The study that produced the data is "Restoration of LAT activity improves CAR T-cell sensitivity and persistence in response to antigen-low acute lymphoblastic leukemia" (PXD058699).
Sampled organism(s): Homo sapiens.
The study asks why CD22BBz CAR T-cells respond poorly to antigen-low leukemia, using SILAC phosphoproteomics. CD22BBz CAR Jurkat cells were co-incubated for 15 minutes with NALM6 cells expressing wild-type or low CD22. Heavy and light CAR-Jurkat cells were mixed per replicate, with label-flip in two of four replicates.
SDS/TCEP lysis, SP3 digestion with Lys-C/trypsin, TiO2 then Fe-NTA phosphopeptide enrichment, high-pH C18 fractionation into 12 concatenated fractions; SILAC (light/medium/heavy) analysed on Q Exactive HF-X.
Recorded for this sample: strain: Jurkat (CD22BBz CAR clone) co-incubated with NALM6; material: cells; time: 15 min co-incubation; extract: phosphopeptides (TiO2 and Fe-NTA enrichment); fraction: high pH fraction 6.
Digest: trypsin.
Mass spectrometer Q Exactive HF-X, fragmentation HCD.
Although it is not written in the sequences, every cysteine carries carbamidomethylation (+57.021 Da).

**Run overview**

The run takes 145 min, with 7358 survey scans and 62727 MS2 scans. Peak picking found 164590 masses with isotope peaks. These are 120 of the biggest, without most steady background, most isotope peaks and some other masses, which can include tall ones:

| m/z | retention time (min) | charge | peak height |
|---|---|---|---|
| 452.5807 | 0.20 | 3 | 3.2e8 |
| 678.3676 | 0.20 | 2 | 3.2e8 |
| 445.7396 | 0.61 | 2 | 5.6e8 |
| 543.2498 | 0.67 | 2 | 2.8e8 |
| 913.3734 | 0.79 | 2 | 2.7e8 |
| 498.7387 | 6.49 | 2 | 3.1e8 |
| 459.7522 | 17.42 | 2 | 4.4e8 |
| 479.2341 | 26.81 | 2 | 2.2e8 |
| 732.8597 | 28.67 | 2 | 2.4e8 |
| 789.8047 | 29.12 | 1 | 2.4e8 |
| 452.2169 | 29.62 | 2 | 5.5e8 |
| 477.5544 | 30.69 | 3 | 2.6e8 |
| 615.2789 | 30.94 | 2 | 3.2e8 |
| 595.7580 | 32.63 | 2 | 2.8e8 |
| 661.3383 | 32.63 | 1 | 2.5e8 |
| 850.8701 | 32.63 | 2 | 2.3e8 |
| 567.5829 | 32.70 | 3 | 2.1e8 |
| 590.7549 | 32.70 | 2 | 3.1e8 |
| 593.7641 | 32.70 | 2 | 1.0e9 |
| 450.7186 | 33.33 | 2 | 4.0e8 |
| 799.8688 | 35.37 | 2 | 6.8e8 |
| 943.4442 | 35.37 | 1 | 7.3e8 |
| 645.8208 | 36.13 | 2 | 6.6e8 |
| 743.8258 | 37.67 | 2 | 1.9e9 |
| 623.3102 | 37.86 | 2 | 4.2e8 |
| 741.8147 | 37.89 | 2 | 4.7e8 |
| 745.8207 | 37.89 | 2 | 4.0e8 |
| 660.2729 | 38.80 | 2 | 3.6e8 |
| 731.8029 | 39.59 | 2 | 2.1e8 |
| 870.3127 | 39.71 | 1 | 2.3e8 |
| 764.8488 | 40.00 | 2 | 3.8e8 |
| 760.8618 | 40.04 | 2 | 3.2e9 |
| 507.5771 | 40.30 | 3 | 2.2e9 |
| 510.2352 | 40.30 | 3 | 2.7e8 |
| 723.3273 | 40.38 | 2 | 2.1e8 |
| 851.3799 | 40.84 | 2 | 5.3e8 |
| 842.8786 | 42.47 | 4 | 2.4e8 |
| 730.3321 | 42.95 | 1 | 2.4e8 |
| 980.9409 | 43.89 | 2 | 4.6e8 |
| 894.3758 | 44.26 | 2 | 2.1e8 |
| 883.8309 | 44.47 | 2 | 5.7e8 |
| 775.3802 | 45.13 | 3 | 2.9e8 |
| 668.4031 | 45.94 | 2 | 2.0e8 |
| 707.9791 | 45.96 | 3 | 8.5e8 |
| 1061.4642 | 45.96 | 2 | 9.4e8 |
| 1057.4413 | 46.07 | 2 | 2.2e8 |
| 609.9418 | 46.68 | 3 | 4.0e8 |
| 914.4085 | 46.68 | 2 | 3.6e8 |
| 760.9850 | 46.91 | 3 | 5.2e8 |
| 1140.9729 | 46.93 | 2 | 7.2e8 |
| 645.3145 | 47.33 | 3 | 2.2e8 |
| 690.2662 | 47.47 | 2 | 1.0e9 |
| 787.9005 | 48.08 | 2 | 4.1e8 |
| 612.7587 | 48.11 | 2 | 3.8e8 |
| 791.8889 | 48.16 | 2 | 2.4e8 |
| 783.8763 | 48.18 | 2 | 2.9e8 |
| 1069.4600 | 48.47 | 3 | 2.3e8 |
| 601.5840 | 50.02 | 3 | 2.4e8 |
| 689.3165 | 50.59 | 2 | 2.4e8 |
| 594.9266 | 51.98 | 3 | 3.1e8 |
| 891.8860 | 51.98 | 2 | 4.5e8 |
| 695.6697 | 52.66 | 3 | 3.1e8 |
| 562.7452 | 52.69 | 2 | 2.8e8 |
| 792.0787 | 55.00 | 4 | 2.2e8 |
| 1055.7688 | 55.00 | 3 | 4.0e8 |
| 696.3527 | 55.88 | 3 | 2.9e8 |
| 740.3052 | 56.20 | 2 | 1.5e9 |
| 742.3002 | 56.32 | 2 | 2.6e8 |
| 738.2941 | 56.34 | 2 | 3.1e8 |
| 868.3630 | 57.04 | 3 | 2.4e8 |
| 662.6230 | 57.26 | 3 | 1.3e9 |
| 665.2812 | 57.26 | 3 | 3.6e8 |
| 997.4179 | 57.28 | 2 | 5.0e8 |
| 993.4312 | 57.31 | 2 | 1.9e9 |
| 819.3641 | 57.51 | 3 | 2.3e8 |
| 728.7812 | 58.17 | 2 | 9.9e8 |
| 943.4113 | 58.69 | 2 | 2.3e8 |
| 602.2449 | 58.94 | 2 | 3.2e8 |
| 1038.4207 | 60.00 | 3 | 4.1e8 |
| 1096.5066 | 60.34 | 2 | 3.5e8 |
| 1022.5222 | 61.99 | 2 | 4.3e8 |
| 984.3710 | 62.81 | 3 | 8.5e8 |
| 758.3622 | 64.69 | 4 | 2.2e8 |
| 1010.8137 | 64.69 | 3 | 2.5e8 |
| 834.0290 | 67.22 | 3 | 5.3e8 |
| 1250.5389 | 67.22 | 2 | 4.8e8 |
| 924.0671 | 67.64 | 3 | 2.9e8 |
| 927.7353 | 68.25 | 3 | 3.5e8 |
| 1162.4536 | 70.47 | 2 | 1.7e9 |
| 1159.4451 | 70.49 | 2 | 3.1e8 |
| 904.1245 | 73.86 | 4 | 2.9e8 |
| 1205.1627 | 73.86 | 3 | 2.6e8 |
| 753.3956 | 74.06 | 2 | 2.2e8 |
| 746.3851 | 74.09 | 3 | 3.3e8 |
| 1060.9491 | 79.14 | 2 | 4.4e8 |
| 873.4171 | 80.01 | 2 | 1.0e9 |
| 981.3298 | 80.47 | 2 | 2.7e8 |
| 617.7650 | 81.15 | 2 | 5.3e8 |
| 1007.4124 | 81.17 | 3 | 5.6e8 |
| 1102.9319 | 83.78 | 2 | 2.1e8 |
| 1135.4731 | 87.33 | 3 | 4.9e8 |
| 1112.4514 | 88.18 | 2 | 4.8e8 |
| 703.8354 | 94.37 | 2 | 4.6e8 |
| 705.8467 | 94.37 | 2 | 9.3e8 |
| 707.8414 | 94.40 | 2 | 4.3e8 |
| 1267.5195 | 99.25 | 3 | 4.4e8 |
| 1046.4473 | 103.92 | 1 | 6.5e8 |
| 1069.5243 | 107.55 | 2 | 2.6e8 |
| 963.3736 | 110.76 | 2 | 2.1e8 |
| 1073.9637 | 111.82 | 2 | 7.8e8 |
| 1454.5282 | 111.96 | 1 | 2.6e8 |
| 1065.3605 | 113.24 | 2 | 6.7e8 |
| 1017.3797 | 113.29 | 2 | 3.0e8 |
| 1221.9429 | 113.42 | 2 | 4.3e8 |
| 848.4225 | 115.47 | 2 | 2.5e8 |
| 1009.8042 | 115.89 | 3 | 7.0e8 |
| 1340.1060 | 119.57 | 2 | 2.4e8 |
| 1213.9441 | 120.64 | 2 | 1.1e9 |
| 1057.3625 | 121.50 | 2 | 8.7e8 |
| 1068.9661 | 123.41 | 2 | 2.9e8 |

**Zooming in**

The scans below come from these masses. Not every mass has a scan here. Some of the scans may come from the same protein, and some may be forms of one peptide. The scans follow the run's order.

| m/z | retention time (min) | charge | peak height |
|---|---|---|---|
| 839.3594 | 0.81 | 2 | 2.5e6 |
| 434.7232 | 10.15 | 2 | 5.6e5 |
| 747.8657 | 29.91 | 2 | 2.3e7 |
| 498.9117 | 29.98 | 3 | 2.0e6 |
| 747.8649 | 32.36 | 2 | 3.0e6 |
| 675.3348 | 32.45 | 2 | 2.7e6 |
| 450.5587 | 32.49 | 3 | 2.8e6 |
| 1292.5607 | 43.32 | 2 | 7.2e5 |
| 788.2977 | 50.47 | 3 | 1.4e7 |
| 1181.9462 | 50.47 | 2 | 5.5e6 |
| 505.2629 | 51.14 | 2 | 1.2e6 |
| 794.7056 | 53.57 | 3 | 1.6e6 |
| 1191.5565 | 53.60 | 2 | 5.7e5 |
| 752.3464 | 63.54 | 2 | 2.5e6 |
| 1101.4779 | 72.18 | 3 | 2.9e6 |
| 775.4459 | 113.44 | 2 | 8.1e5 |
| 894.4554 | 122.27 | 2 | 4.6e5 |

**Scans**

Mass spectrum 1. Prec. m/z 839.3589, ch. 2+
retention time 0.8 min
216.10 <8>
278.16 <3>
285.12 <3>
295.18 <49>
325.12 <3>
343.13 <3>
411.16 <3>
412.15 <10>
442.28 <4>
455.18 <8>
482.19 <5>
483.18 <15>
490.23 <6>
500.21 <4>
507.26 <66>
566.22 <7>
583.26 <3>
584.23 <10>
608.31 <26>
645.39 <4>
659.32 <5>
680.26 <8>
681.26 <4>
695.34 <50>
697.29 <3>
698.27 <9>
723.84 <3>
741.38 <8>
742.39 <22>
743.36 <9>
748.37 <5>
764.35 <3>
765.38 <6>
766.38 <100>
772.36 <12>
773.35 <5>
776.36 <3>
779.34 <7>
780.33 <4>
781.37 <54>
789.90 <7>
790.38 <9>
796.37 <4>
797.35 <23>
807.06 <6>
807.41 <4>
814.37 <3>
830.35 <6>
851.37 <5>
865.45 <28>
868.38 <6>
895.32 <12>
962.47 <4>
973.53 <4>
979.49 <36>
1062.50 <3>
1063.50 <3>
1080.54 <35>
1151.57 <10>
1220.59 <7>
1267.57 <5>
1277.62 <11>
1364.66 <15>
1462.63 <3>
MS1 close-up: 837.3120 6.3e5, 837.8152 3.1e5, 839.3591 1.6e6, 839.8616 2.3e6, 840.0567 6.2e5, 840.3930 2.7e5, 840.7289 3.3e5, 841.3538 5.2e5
Putative peptide: QSSGS(ph)ATNVASTPDNR(+6)
How sure: 90%
Protein: CLIP-associating protein 1 (CLASP1, Q7Z460)
Annotation: {"295.18": "y2", "507.26": "y4", "608.31": "y5", "695.34": "y6", "766.38": "y7", "865.45": "y8", "979.49": "y9", "1080.54": "y10", "1151.57": "y11", "1462.63": "y14", "216.10": "b2", "278.16": "y2-NH3", "490.23": "y4-NH3", "748.37": "y7-H2O", "962.47": "y9-NH3", "1063.50": "y10-NH3", "1220.59": "y12-H3PO4", "1277.62": "y13-H3PO4", "1364.66": "y14-H3PO4", "285.12": "b3-H2O", "343.13": "b4-NH3", "500.21": "b6-H3PO4", "814.37": "b9-H3PO4", "895.32": "b9-NH3", "790.38": "precursor-H3PO4++", "830.35": "precursor-H2O++"}

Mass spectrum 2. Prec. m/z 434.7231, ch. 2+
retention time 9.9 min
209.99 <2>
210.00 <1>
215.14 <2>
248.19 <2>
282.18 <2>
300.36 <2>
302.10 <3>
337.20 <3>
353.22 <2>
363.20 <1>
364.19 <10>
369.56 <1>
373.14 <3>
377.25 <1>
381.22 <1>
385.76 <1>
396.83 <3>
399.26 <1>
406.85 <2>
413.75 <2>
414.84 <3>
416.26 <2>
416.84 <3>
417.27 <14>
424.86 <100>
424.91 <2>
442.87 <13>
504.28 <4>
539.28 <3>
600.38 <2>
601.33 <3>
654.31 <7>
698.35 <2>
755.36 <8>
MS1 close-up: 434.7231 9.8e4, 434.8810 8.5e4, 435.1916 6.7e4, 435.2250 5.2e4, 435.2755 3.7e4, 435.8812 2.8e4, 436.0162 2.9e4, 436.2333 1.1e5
Putative peptide: LTDADAMK(+4)
How sure: 90%
Protein: ATP synthase F(1) complex subunit alpha, mitochondrial (ATP5F1A, P25705)
Annotation: {"282.18": "y2", "353.22": "y3", "539.28": "y5", "654.31": "y6", "755.36": "y7", "215.14": "b2"}

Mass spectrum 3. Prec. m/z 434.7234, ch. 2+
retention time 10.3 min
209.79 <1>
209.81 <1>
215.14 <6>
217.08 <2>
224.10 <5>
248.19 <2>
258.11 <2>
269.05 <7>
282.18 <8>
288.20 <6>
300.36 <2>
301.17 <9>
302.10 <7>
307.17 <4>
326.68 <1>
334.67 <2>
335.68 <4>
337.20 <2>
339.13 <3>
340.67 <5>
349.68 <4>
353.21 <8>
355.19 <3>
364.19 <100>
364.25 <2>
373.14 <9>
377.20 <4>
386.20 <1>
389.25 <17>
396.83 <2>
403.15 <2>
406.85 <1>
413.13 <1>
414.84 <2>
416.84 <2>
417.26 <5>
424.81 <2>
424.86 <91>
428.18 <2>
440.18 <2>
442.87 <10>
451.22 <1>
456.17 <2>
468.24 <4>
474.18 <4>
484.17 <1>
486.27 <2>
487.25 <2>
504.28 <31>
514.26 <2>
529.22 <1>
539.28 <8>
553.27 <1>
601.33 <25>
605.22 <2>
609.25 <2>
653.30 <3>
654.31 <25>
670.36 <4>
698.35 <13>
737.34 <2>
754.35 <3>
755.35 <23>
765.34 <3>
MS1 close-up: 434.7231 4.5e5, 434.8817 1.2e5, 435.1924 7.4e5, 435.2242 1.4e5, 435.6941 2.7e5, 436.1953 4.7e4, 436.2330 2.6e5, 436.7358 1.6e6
Same precursor as scan 2 and at about the same time. Recurring here: scan 2's b2, y2, y3, y5, y6 and y7.
Putative peptide: LTDADAMK(+4)
How sure: 99%
Protein: ATP synthase F(1) complex subunit alpha, mitochondrial (ATP5F1A, P25705)
Annotation: {"282.18": "y2", "353.21": "y3", "468.24": "y4", "539.28": "y5", "654.31": "y6", "755.35": "y7", "215.14": "b2", "451.22": "y4-NH3", "737.34": "y7-H2O"}

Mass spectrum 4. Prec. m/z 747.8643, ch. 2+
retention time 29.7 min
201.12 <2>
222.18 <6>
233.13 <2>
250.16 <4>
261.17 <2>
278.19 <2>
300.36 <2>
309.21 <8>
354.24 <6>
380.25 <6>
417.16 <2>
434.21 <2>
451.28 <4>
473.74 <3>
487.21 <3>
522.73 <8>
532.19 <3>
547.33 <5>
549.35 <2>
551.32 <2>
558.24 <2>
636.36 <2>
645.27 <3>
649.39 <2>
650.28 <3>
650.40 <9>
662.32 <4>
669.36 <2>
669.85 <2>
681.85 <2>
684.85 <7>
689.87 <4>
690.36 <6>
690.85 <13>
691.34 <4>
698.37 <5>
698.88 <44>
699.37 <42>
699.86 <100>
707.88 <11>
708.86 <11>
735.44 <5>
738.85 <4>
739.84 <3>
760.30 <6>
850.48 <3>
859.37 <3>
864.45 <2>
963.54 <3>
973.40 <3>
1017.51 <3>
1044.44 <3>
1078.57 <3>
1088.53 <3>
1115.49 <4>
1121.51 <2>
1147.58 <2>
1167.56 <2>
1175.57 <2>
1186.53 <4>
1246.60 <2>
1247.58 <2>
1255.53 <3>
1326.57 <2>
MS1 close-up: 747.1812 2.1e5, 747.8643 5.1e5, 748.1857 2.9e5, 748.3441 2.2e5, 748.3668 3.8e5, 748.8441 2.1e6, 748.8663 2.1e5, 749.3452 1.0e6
Putative peptide: SR(+6)S(ph)DIDVNAAASAK(+4)
How sure: 95%
Protein: CLIP-associating protein 1 (CLASP1, Q7Z460)
Annotation: {"222.18": "y2", "309.21": "y3", "380.25": "y4", "451.28": "y5", "636.36": "y7", "735.44": "y8", "963.54": "y10", "1078.57": "y11", "250.16": "b2", "417.16": "b3", "532.19": "b4", "645.27": "b5", "760.30": "b6", "859.37": "b7", "973.40": "b8", "487.21": "b8++", "1044.44": "b9", "522.73": "b9++", "1115.49": "b10", "558.24": "b10++", "1186.53": "b11", "1147.58": "y12-H3PO4", "233.13": "b2-NH3", "434.21": "b4-H3PO4", "662.32": "b6-H3PO4", "473.74": "b9-H3PO4++", "1017.51": "b10-H3PO4", "1088.53": "b11-H3PO4", "1175.57": "b12-H3PO4", "1255.53": "b12-H2O", "1246.60": "b13-H3PO4", "1326.57": "b13-H2O", "698.88": "precursor-H3PO4++", "738.85": "precursor-H2O++"}

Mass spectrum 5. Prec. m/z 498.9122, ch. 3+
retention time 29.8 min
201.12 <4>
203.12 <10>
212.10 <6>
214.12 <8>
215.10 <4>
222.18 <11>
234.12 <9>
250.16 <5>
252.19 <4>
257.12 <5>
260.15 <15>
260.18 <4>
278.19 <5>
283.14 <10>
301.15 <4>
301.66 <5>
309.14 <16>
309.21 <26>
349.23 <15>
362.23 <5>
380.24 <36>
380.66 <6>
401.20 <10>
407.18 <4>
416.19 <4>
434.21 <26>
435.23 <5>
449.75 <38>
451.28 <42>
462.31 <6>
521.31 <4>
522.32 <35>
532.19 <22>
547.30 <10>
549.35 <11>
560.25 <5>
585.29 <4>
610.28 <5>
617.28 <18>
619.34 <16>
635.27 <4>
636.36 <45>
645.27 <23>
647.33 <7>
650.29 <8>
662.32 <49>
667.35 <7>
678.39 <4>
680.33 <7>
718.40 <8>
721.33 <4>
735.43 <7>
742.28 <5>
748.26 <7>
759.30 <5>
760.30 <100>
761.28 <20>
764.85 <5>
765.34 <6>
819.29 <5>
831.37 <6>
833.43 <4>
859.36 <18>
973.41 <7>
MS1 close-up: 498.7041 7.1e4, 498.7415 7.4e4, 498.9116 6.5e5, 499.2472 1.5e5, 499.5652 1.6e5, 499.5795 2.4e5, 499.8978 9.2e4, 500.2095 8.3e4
The same neutral mass as scan 4, in a different charge state and at about the same time. Shared peaks include scan 4's b7, b8, y2, y3, y4, y5, y7 and y8.
Putative peptide: SR(+6)S(ph)DIDVNAAASAK(+4)
How sure: 90%
Alternatives: S(ph)R(+6)SDIDVNAAASAK(+4) (10%)
The peaks do not settle the modification site.
Protein: CLIP-associating protein 1 (CLASP1, Q7Z460)
Annotation (best match): {"222.18": "y2", "309.21": "y3", "380.24": "y4", "451.28": "y5", "522.32": "y6", "636.36": "y7", "735.43": "y8", "250.16": "b2", "532.19": "b4", "645.27": "b5", "760.30": "b6", "380.66": "b6++", "859.36": "b7", "973.41": "b8", "362.23": "y4-H2O", "619.34": "y7-NH3", "718.40": "y8-NH3", "833.43": "y9-NH3", "434.21": "b4-H3PO4", "547.30": "b5-H3PO4", "662.32": "b6-H3PO4", "742.28": "b6-H2O", "617.28": "a5", "831.37": "a7", "214.12": "internal VN", "215.10": "internal DV", "257.12": "internal NAA", "301.15": "internal AAAS"}

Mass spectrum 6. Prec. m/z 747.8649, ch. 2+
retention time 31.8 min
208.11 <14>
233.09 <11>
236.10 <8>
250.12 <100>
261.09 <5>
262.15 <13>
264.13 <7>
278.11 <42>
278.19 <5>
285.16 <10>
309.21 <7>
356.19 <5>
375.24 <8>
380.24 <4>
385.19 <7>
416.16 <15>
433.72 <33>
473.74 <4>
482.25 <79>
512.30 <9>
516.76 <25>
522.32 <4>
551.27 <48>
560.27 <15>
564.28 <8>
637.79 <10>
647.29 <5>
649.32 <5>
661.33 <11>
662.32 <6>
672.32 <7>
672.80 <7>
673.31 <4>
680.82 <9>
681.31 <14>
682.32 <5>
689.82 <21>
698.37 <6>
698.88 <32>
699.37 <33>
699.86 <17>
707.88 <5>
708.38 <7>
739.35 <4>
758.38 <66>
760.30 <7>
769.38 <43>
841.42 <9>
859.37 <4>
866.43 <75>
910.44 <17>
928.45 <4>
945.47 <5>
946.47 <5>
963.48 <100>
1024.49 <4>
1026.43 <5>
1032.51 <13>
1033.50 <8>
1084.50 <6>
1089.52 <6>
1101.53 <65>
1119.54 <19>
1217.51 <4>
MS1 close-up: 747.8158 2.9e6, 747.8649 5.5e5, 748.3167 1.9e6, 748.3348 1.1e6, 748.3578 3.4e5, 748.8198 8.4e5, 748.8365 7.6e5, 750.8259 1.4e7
Same neutral mass as scan 5, in a different charge state, but 2 min later. A modification may sit on another residue here, which would move the fragments between the two sites. The peaks in common include that scan's b6, b7, y3, y4 and y6.
Putative peptide: S(ph)R(+6)SDIDVNAAASAK(+4)
How sure: 70%
Alternatives: SR(+6)S(ph)DIDVNAAASAK(+4) (20%)
The peaks do not settle the modification site.
Protein: CLIP-associating protein 1 (CLASP1, Q7Z460)
Annotation (best match): {"309.21": "y3", "380.24": "y4", "522.32": "y6", "760.30": "b6", "859.37": "b7", "672.80": "b13++", "662.32": "b6-H3PO4", "946.47": "b9-H3PO4", "1026.43": "b9-H2O", "473.74": "b9-H3PO4++", "698.88": "precursor-H3PO4++", "739.35": "precursor-NH3++"}

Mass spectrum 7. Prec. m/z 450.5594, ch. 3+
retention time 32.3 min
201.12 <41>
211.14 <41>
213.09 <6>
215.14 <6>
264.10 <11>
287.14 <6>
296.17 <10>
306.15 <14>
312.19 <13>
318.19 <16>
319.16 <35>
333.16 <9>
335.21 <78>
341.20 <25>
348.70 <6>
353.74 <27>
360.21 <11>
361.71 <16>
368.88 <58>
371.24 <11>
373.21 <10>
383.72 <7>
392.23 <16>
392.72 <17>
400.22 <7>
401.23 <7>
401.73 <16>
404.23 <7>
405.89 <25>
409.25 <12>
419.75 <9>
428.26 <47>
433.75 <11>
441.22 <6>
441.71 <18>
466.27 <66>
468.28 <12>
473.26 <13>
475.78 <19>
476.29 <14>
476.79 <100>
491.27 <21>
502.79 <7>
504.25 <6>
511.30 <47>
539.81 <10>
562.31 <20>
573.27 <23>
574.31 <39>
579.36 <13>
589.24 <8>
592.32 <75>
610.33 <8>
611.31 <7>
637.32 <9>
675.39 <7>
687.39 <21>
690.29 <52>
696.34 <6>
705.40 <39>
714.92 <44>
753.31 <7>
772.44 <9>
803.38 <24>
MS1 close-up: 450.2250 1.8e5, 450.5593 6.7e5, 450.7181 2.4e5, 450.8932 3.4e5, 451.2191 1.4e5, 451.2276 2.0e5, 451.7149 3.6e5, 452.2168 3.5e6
Putative peptide: ETS(ph)PNR(+6)IGLDR(+6)
How sure: 98%
Protein: a variant or close relative of CLIP-associating protein 1 (CLASP1, Q7Z460)
Annotation: {"296.17": "y2", "409.25": "y3", "466.27": "y4", "579.36": "y5", "371.24": "y6++", "428.26": "y7++", "476.79": "y8++", "318.19": "y8+++", "392.23": "y3-NH3", "419.75": "y7-NH3++", "468.28": "y8-NH3++", "511.30": "y9-H3PO4++", "213.09": "b2-H2O", "753.31": "b6-H2O"}

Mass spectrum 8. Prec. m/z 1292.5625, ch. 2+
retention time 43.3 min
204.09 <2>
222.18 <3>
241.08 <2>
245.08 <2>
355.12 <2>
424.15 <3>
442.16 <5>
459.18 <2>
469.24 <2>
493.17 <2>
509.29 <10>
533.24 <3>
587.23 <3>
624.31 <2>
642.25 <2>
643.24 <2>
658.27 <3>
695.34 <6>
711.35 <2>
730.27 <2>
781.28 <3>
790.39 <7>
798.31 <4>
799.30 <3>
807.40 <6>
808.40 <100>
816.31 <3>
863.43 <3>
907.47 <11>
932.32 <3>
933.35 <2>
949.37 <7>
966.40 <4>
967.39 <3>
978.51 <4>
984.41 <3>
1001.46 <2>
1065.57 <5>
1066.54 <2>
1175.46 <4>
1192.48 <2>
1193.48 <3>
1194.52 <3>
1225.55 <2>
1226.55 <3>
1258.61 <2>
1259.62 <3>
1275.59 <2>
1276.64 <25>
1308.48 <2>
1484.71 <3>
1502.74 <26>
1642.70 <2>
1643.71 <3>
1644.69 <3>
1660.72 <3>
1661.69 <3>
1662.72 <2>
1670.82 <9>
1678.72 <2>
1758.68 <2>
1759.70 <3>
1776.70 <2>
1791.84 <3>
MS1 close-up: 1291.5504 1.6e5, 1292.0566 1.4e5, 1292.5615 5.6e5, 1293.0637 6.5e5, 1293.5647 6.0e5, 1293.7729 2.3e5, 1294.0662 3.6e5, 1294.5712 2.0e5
Putative peptide: QENSSNSS(ph)PAPEPNSAVPSDGTEAK(+4)
How sure: 85%
Protein: B-cell CLL/lymphoma 7 protein family member A (BCL7A, Q4VC05)
Annotation: {"222.18": "y2", "509.29": "y5", "624.31": "y6", "711.35": "y7", "808.40": "y8", "907.47": "y9", "978.51": "y10", "1276.64": "y13", "1502.74": "y15", "1670.82": "y17", "459.18": "b4", "1308.48": "b12", "1776.70": "b17", "790.39": "y8-H2O", "1258.61": "y13-H2O", "1259.62": "y13-NH3", "1484.71": "y15-H2O", "241.08": "b2-NH3", "355.12": "b3-NH3", "442.16": "b4-NH3", "642.25": "b6-H2O", "643.24": "b6-NH3", "730.27": "b7-NH3", "816.31": "b8-H3PO4", "984.41": "b10-H3PO4", "1678.72": "b17-H3PO4", "1758.68": "b17-H2O", "1759.70": "b17-NH3", "469.24": "internal PNSAV", "587.23": "internal PSDGTE"}

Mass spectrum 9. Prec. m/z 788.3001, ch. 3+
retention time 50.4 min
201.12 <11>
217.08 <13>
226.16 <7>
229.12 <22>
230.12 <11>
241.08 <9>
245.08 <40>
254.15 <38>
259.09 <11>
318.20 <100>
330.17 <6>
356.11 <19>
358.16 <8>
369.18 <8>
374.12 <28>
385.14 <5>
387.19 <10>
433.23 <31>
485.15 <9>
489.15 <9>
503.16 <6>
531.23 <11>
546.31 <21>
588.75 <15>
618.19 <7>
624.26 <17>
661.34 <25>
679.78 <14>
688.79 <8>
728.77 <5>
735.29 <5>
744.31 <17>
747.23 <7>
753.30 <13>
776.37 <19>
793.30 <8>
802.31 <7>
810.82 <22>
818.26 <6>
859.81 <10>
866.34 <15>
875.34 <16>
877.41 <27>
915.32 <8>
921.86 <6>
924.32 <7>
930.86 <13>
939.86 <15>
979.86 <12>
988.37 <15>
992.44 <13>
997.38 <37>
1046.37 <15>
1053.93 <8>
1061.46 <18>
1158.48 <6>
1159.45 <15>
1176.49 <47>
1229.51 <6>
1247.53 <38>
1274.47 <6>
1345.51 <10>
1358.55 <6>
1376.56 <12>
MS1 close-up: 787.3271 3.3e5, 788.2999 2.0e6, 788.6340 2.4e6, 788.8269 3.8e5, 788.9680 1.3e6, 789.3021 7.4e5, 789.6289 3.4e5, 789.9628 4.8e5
Putative peptide: GTLDEEDEEADS(ph)DTDDIDHR(+6)
How sure: 99%
Protein: GPN-loop GTPase 1 (GPN1, Q9HCN4)
Annotation: {"318.20": "y2", "433.23": "y3", "546.31": "y4", "661.34": "y5", "776.37": "y6", "877.41": "y7", "992.44": "y8", "1159.45": "y9", "1274.47": "y10", "1345.51": "y11", "859.81": "y14++", "1046.37": "y17++", "387.19": "b4", "1061.46": "y9-H3PO4", "531.23": "y9-H3PO4++", "1176.49": "y10-H3PO4", "588.75": "y10-H3PO4++", "1247.53": "y11-H3PO4", "624.26": "y11-H3PO4++", "1376.56": "y12-H3PO4", "688.79": "y12-H3PO4++", "728.77": "y12-H2O++", "753.30": "y13-H3PO4++", "793.30": "y13-H2O++", "810.82": "y14-H3PO4++", "875.34": "y15-H3PO4++", "915.32": "y15-H2O++", "939.86": "y16-H3PO4++", "979.86": "y16-H2O++", "997.38": "y17-H3PO4++", "1053.93": "y18-H3PO4++", "254.15": "b3-H2O", "369.18": "b4-H2O", "201.12": "internal LD-CO", "217.08": "internal DT", "229.12": "internal LD", "241.08": "internal EE-H2O", "245.08": "internal DE", "259.09": "internal EE", "330.17": "internal TLD", "356.11": "internal DEE-H2O", "358.16": "internal LDE", "374.12": "internal DEE", "489.15": "internal DEED", "503.16": "internal EEDE"}

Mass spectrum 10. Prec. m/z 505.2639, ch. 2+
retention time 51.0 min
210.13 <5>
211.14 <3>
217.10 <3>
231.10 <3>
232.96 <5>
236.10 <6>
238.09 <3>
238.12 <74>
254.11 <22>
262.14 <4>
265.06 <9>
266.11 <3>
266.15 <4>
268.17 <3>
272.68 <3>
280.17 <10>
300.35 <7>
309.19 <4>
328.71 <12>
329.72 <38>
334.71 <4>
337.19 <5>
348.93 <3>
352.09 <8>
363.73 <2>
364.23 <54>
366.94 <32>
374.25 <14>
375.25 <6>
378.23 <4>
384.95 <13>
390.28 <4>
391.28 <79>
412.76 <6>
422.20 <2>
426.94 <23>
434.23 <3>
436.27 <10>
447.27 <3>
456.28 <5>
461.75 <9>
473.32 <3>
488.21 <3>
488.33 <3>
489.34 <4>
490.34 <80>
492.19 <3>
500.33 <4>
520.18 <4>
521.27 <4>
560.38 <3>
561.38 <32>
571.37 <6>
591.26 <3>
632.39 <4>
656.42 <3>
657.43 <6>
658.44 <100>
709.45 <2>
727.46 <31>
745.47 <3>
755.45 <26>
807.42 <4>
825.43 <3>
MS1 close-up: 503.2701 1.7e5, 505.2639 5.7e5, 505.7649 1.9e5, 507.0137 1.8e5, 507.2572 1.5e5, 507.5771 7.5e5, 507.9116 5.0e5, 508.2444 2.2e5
Putative peptide: SPS(ph)PAVPLR(+6)
How sure: 99%
Protein: Nuclear factor related to kappa-B-binding protein (NFRKB, Q6P4R8)
Annotation: {"391.28": "y3", "490.34": "y4", "561.38": "y5", "658.44": "y6", "329.72": "y6++", "825.43": "y7", "461.75": "y8++", "352.09": "b3", "520.18": "b5", "374.25": "y3-NH3", "473.32": "y4-NH3", "272.68": "y5-NH3++", "727.46": "y7-H3PO4", "807.42": "y7-H2O", "364.23": "y7-H3PO4++", "412.76": "y8-H3PO4++", "254.11": "b3-H3PO4", "422.20": "b5-H3PO4", "521.27": "b6-H3PO4", "492.19": "a5", "456.28": "precursor-H3PO4++", "211.14": "internal PL", "265.06": "internal PS(ph)", "268.17": "internal PAV"}

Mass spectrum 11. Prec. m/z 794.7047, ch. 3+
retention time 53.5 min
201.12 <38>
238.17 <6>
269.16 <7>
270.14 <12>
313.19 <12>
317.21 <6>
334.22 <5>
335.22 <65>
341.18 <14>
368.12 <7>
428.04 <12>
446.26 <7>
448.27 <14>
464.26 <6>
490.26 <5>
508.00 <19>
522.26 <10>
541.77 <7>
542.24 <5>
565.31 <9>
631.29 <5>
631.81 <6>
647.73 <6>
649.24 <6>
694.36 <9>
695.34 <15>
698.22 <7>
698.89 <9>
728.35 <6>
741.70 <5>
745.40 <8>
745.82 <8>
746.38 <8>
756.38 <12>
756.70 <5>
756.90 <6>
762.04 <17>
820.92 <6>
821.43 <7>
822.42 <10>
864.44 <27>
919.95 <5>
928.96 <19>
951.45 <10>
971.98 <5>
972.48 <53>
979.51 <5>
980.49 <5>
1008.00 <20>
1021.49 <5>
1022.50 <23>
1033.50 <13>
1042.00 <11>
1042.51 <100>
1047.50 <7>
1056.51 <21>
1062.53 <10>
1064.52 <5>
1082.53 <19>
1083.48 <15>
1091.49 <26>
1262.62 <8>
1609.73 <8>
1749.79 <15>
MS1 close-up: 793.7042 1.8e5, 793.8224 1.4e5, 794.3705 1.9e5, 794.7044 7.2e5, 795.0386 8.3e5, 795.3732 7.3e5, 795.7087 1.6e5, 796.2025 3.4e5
Putative peptide: TVS(ph)ASESEDR(+6)LVAEQETEPSK(+4)
How sure: 99%
Protein: Cell cycle progression protein 1 (CCPG1, Q9ULG6)
Annotation: {"238.17": "y2", "335.22": "y3", "464.26": "y4", "565.31": "y5", "694.36": "y6", "822.42": "y7", "951.45": "y8", "1022.50": "y9", "698.89": "y12++", "820.92": "y14++", "864.44": "y15++", "928.96": "y16++", "972.48": "y17++", "1008.00": "y18++", "1091.49": "y19++", "201.12": "b2", "368.12": "b3", "317.21": "y3-H2O", "446.26": "y4-H2O", "919.95": "y16-H2O++", "1042.51": "y19-H3PO4++", "270.14": "b3-H3PO4", "341.18": "b4-H3PO4", "1262.62": "b12-H3PO4", "631.81": "b12-H3PO4++", "762.04": "precursor-H3PO4+++", "821.43": "y14++ isotope"}

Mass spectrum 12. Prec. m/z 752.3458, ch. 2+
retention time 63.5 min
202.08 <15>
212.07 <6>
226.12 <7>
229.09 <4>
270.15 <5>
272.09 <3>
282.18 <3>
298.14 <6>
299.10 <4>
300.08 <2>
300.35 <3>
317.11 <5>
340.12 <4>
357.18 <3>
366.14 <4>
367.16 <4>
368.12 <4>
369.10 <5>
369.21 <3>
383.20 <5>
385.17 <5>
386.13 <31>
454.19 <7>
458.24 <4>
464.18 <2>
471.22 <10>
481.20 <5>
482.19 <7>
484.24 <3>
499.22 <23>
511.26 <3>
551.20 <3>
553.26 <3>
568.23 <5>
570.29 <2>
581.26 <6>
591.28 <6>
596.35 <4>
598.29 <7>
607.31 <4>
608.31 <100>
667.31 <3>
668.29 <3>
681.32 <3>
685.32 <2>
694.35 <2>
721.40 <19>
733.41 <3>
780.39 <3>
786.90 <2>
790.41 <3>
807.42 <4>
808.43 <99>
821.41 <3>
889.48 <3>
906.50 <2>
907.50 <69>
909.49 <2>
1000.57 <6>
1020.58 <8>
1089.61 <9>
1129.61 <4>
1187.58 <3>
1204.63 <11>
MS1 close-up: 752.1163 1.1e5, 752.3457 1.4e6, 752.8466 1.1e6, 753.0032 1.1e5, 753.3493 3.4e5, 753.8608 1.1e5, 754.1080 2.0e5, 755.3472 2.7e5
Putative peptide: NSDS(ph)IVSLPQSDR(+6)
How sure: 99%
Protein: CLIP-associating protein 1 (CLASP1, Q7Z460)
Annotation: {"383.20": "y3", "511.26": "y4", "608.31": "y5", "721.40": "y6", "808.43": "y7", "907.50": "y8", "1020.58": "y9", "1187.58": "y10", "202.08": "b2", "317.11": "b3", "591.28": "y5-NH3", "790.41": "y7-H2O", "889.48": "y8-H2O", "1089.61": "y10-H3PO4", "1204.63": "y11-H3PO4", "299.10": "b3-H2O", "300.08": "b3-NH3", "386.13": "b4-H3PO4", "499.22": "b5-H3PO4", "598.29": "b6-H3PO4", "685.32": "b7-H3PO4", "226.12": "internal PQ"}

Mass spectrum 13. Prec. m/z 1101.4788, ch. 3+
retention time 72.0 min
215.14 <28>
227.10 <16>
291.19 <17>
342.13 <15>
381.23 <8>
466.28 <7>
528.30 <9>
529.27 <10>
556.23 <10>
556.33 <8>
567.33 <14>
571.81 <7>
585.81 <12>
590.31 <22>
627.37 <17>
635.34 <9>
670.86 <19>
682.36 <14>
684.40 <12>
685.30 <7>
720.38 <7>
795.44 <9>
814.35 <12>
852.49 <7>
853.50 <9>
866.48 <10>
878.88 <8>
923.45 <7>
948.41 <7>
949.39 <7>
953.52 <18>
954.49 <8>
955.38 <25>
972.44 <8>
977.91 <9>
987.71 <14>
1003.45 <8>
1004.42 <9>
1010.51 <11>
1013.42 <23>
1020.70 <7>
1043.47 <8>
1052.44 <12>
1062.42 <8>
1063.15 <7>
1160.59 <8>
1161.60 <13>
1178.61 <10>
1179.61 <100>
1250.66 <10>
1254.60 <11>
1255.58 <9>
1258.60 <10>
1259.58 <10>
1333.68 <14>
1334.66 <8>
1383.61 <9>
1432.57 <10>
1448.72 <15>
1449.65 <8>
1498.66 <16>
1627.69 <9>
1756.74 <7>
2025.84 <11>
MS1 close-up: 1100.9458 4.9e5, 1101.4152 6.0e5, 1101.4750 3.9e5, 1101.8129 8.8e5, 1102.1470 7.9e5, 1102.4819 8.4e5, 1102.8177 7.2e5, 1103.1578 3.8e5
Putative peptide: not identified

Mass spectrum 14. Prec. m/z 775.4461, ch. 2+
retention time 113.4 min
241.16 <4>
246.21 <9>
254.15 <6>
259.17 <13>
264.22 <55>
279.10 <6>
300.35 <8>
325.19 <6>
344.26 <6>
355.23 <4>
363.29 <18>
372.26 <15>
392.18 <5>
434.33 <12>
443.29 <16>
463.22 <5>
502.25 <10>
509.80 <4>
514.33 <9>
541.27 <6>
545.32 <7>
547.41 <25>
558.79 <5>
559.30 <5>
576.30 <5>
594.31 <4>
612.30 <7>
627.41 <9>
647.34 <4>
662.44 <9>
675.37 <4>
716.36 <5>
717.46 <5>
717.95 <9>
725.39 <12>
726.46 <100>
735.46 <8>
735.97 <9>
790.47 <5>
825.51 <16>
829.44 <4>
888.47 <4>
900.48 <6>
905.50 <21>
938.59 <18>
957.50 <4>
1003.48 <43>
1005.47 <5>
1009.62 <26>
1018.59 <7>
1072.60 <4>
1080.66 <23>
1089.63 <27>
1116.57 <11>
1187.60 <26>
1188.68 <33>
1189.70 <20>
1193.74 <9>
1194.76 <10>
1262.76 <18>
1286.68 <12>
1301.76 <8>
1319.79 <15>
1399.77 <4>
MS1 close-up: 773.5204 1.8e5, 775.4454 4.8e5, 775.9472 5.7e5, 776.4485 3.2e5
Putative peptide: K(+4)GS(ph)LAALYDLAVLK(+4)
How sure: 99%
Protein: Nuclear factor related to kappa-B-binding protein (NFRKB, Q6P4R8)
Annotation: {"264.22": "y2", "363.29": "y3", "434.33": "y4", "547.41": "y5", "662.44": "y6", "825.51": "y7", "938.59": "y8", "1009.62": "y9", "1080.66": "y10", "1193.74": "y11", "541.27": "b5", "612.30": "b6", "725.39": "b7", "1003.48": "b9", "502.25": "b9++", "1116.57": "b10", "558.79": "b10++", "1187.60": "b11", "594.31": "b11++", "1286.68": "b12", "1399.77": "b13", "246.21": "y2-H2O", "1262.76": "y12-H3PO4", "1319.79": "y13-H3PO4", "259.17": "b3-H3PO4", "372.26": "b4-H3PO4", "443.29": "b5-H3PO4", "514.33": "b6-H3PO4", "627.41": "b7-H3PO4", "790.47": "b8-H3PO4", "905.50": "b9-H3PO4", "1018.59": "b10-H3PO4", "509.80": "b10-H3PO4++", "1089.63": "b11-H3PO4", "545.32": "b11-H3PO4++", "726.46": "precursor-H3PO4++", "279.10": "internal YD", "392.18": "internal LYD"}

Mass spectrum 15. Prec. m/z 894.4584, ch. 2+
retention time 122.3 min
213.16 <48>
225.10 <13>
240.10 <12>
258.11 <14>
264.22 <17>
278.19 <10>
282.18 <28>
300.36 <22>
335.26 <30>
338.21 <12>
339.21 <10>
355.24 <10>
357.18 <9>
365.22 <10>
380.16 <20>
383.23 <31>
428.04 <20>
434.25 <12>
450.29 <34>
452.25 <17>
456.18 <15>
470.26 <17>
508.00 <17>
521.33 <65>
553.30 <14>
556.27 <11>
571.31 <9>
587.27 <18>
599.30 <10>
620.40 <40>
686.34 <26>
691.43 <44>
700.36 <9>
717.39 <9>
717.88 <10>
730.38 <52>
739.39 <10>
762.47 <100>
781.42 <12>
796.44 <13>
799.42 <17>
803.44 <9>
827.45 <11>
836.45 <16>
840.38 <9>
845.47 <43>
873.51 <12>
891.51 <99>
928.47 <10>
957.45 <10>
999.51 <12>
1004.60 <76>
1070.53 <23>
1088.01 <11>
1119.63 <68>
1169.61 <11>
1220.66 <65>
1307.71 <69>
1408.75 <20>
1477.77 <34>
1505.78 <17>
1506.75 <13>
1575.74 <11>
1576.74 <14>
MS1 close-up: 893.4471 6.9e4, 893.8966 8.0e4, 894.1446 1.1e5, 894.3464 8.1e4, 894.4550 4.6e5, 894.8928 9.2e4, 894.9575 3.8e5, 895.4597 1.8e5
Putative peptide: VLS(ph)TSTDLEAAVADALK(+4)
How sure: 99%
Protein: CLIP-associating protein 1 (CLASP1, Q7Z460)
Annotation: {"264.22": "y2", "335.26": "y3", "450.29": "y4", "521.33": "y5", "620.40": "y6", "691.43": "y7", "762.47": "y8", "891.51": "y9", "1004.60": "y10", "1119.63": "y11", "1220.66": "y12", "1307.71": "y13", "1408.75": "y14", "1575.74": "y15", "213.16": "b2", "380.16": "b3", "873.51": "y9-H2O", "1477.77": "y15-H3PO4", "739.39": "y15-H3PO4++", "282.18": "b3-H3PO4", "383.23": "b4-H3PO4", "470.26": "b5-H3PO4", "571.31": "b6-H3PO4", "686.34": "b7-H3PO4", "799.42": "b8-H3PO4", "928.47": "b9-H3PO4", "999.51": "b10-H3PO4", "1070.53": "b11-H3PO4", "1169.61": "b12-H3PO4", "845.47": "precursor-H3PO4++", "258.11": "internal ADA", "357.18": "internal AVAD", "1576.74": "y15 isotope"}

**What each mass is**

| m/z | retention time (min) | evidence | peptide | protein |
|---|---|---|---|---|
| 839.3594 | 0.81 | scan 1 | QSSGS(ph)ATNVASTPDNR(+6) | CLASP1 |
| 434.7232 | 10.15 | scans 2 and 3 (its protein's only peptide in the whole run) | LTDADAMK(+4) | ATP5F1A (rests on one peptide) |
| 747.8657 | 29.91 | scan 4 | SR(+6)S(ph)DIDVNAAASAK(+4) | CLASP1 |
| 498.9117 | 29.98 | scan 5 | SR(+6)S(ph)DIDVNAAASAK(+4) (site uncertain) | CLASP1 |
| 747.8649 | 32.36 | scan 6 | S(ph)R(+6)SDIDVNAAASAK(+4) (site uncertain) | CLASP1 |
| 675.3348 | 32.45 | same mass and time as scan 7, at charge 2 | ETS(ph)PNR(+6)IGLDR(+6) | a variant or close relative of CLASP1 |
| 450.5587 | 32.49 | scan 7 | ETS(ph)PNR(+6)IGLDR(+6) | a variant or close relative of CLASP1 |
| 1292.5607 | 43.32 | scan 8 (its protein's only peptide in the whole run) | QENSSNSS(ph)PAPEPNSAVPSDGTEAK(+4) | BCL7A (rests on one peptide) |
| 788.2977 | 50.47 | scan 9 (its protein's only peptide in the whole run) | GTLDEEDEEADS(ph)DTDDIDHR(+6) | GPN1 (rests on one peptide) |
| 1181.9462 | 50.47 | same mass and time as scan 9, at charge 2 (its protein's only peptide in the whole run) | GTLDEEDEEADS(ph)DTDDIDHR(+6) | GPN1 (rests on one peptide) |
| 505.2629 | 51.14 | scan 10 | SPS(ph)PAVPLR(+6) | NFRKB |
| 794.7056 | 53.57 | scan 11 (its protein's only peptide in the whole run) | TVS(ph)ASESEDR(+6)LVAEQETEPSK(+4) | CCPG1 (rests on one peptide) |
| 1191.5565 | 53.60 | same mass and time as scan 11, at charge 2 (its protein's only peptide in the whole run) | TVS(ph)ASESEDR(+6)LVAEQETEPSK(+4) | CCPG1 (rests on one peptide) |
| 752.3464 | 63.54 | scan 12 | NSDS(ph)IVSLPQSDR(+6) | CLASP1 |
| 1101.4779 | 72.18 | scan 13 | no label | - |
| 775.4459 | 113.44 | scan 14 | K(+4)GS(ph)LAALYDLAVLK(+4) | NFRKB |
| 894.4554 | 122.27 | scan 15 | VLS(ph)TSTDLEAAVADALK(+4) | CLASP1 |

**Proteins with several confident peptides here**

- Scans 1, 4, 5, 6, 7, 12 and 15: 5 peptides of CLIP-associating protein 1 (CLASP1, Q7Z460) or of its close relatives.
- Scans 10 and 14: 2 peptides of Nuclear factor related to kappa-B-binding protein (NFRKB, Q6P4R8). These scans cover residues 226-234 and 296-309 of its 1299 residues.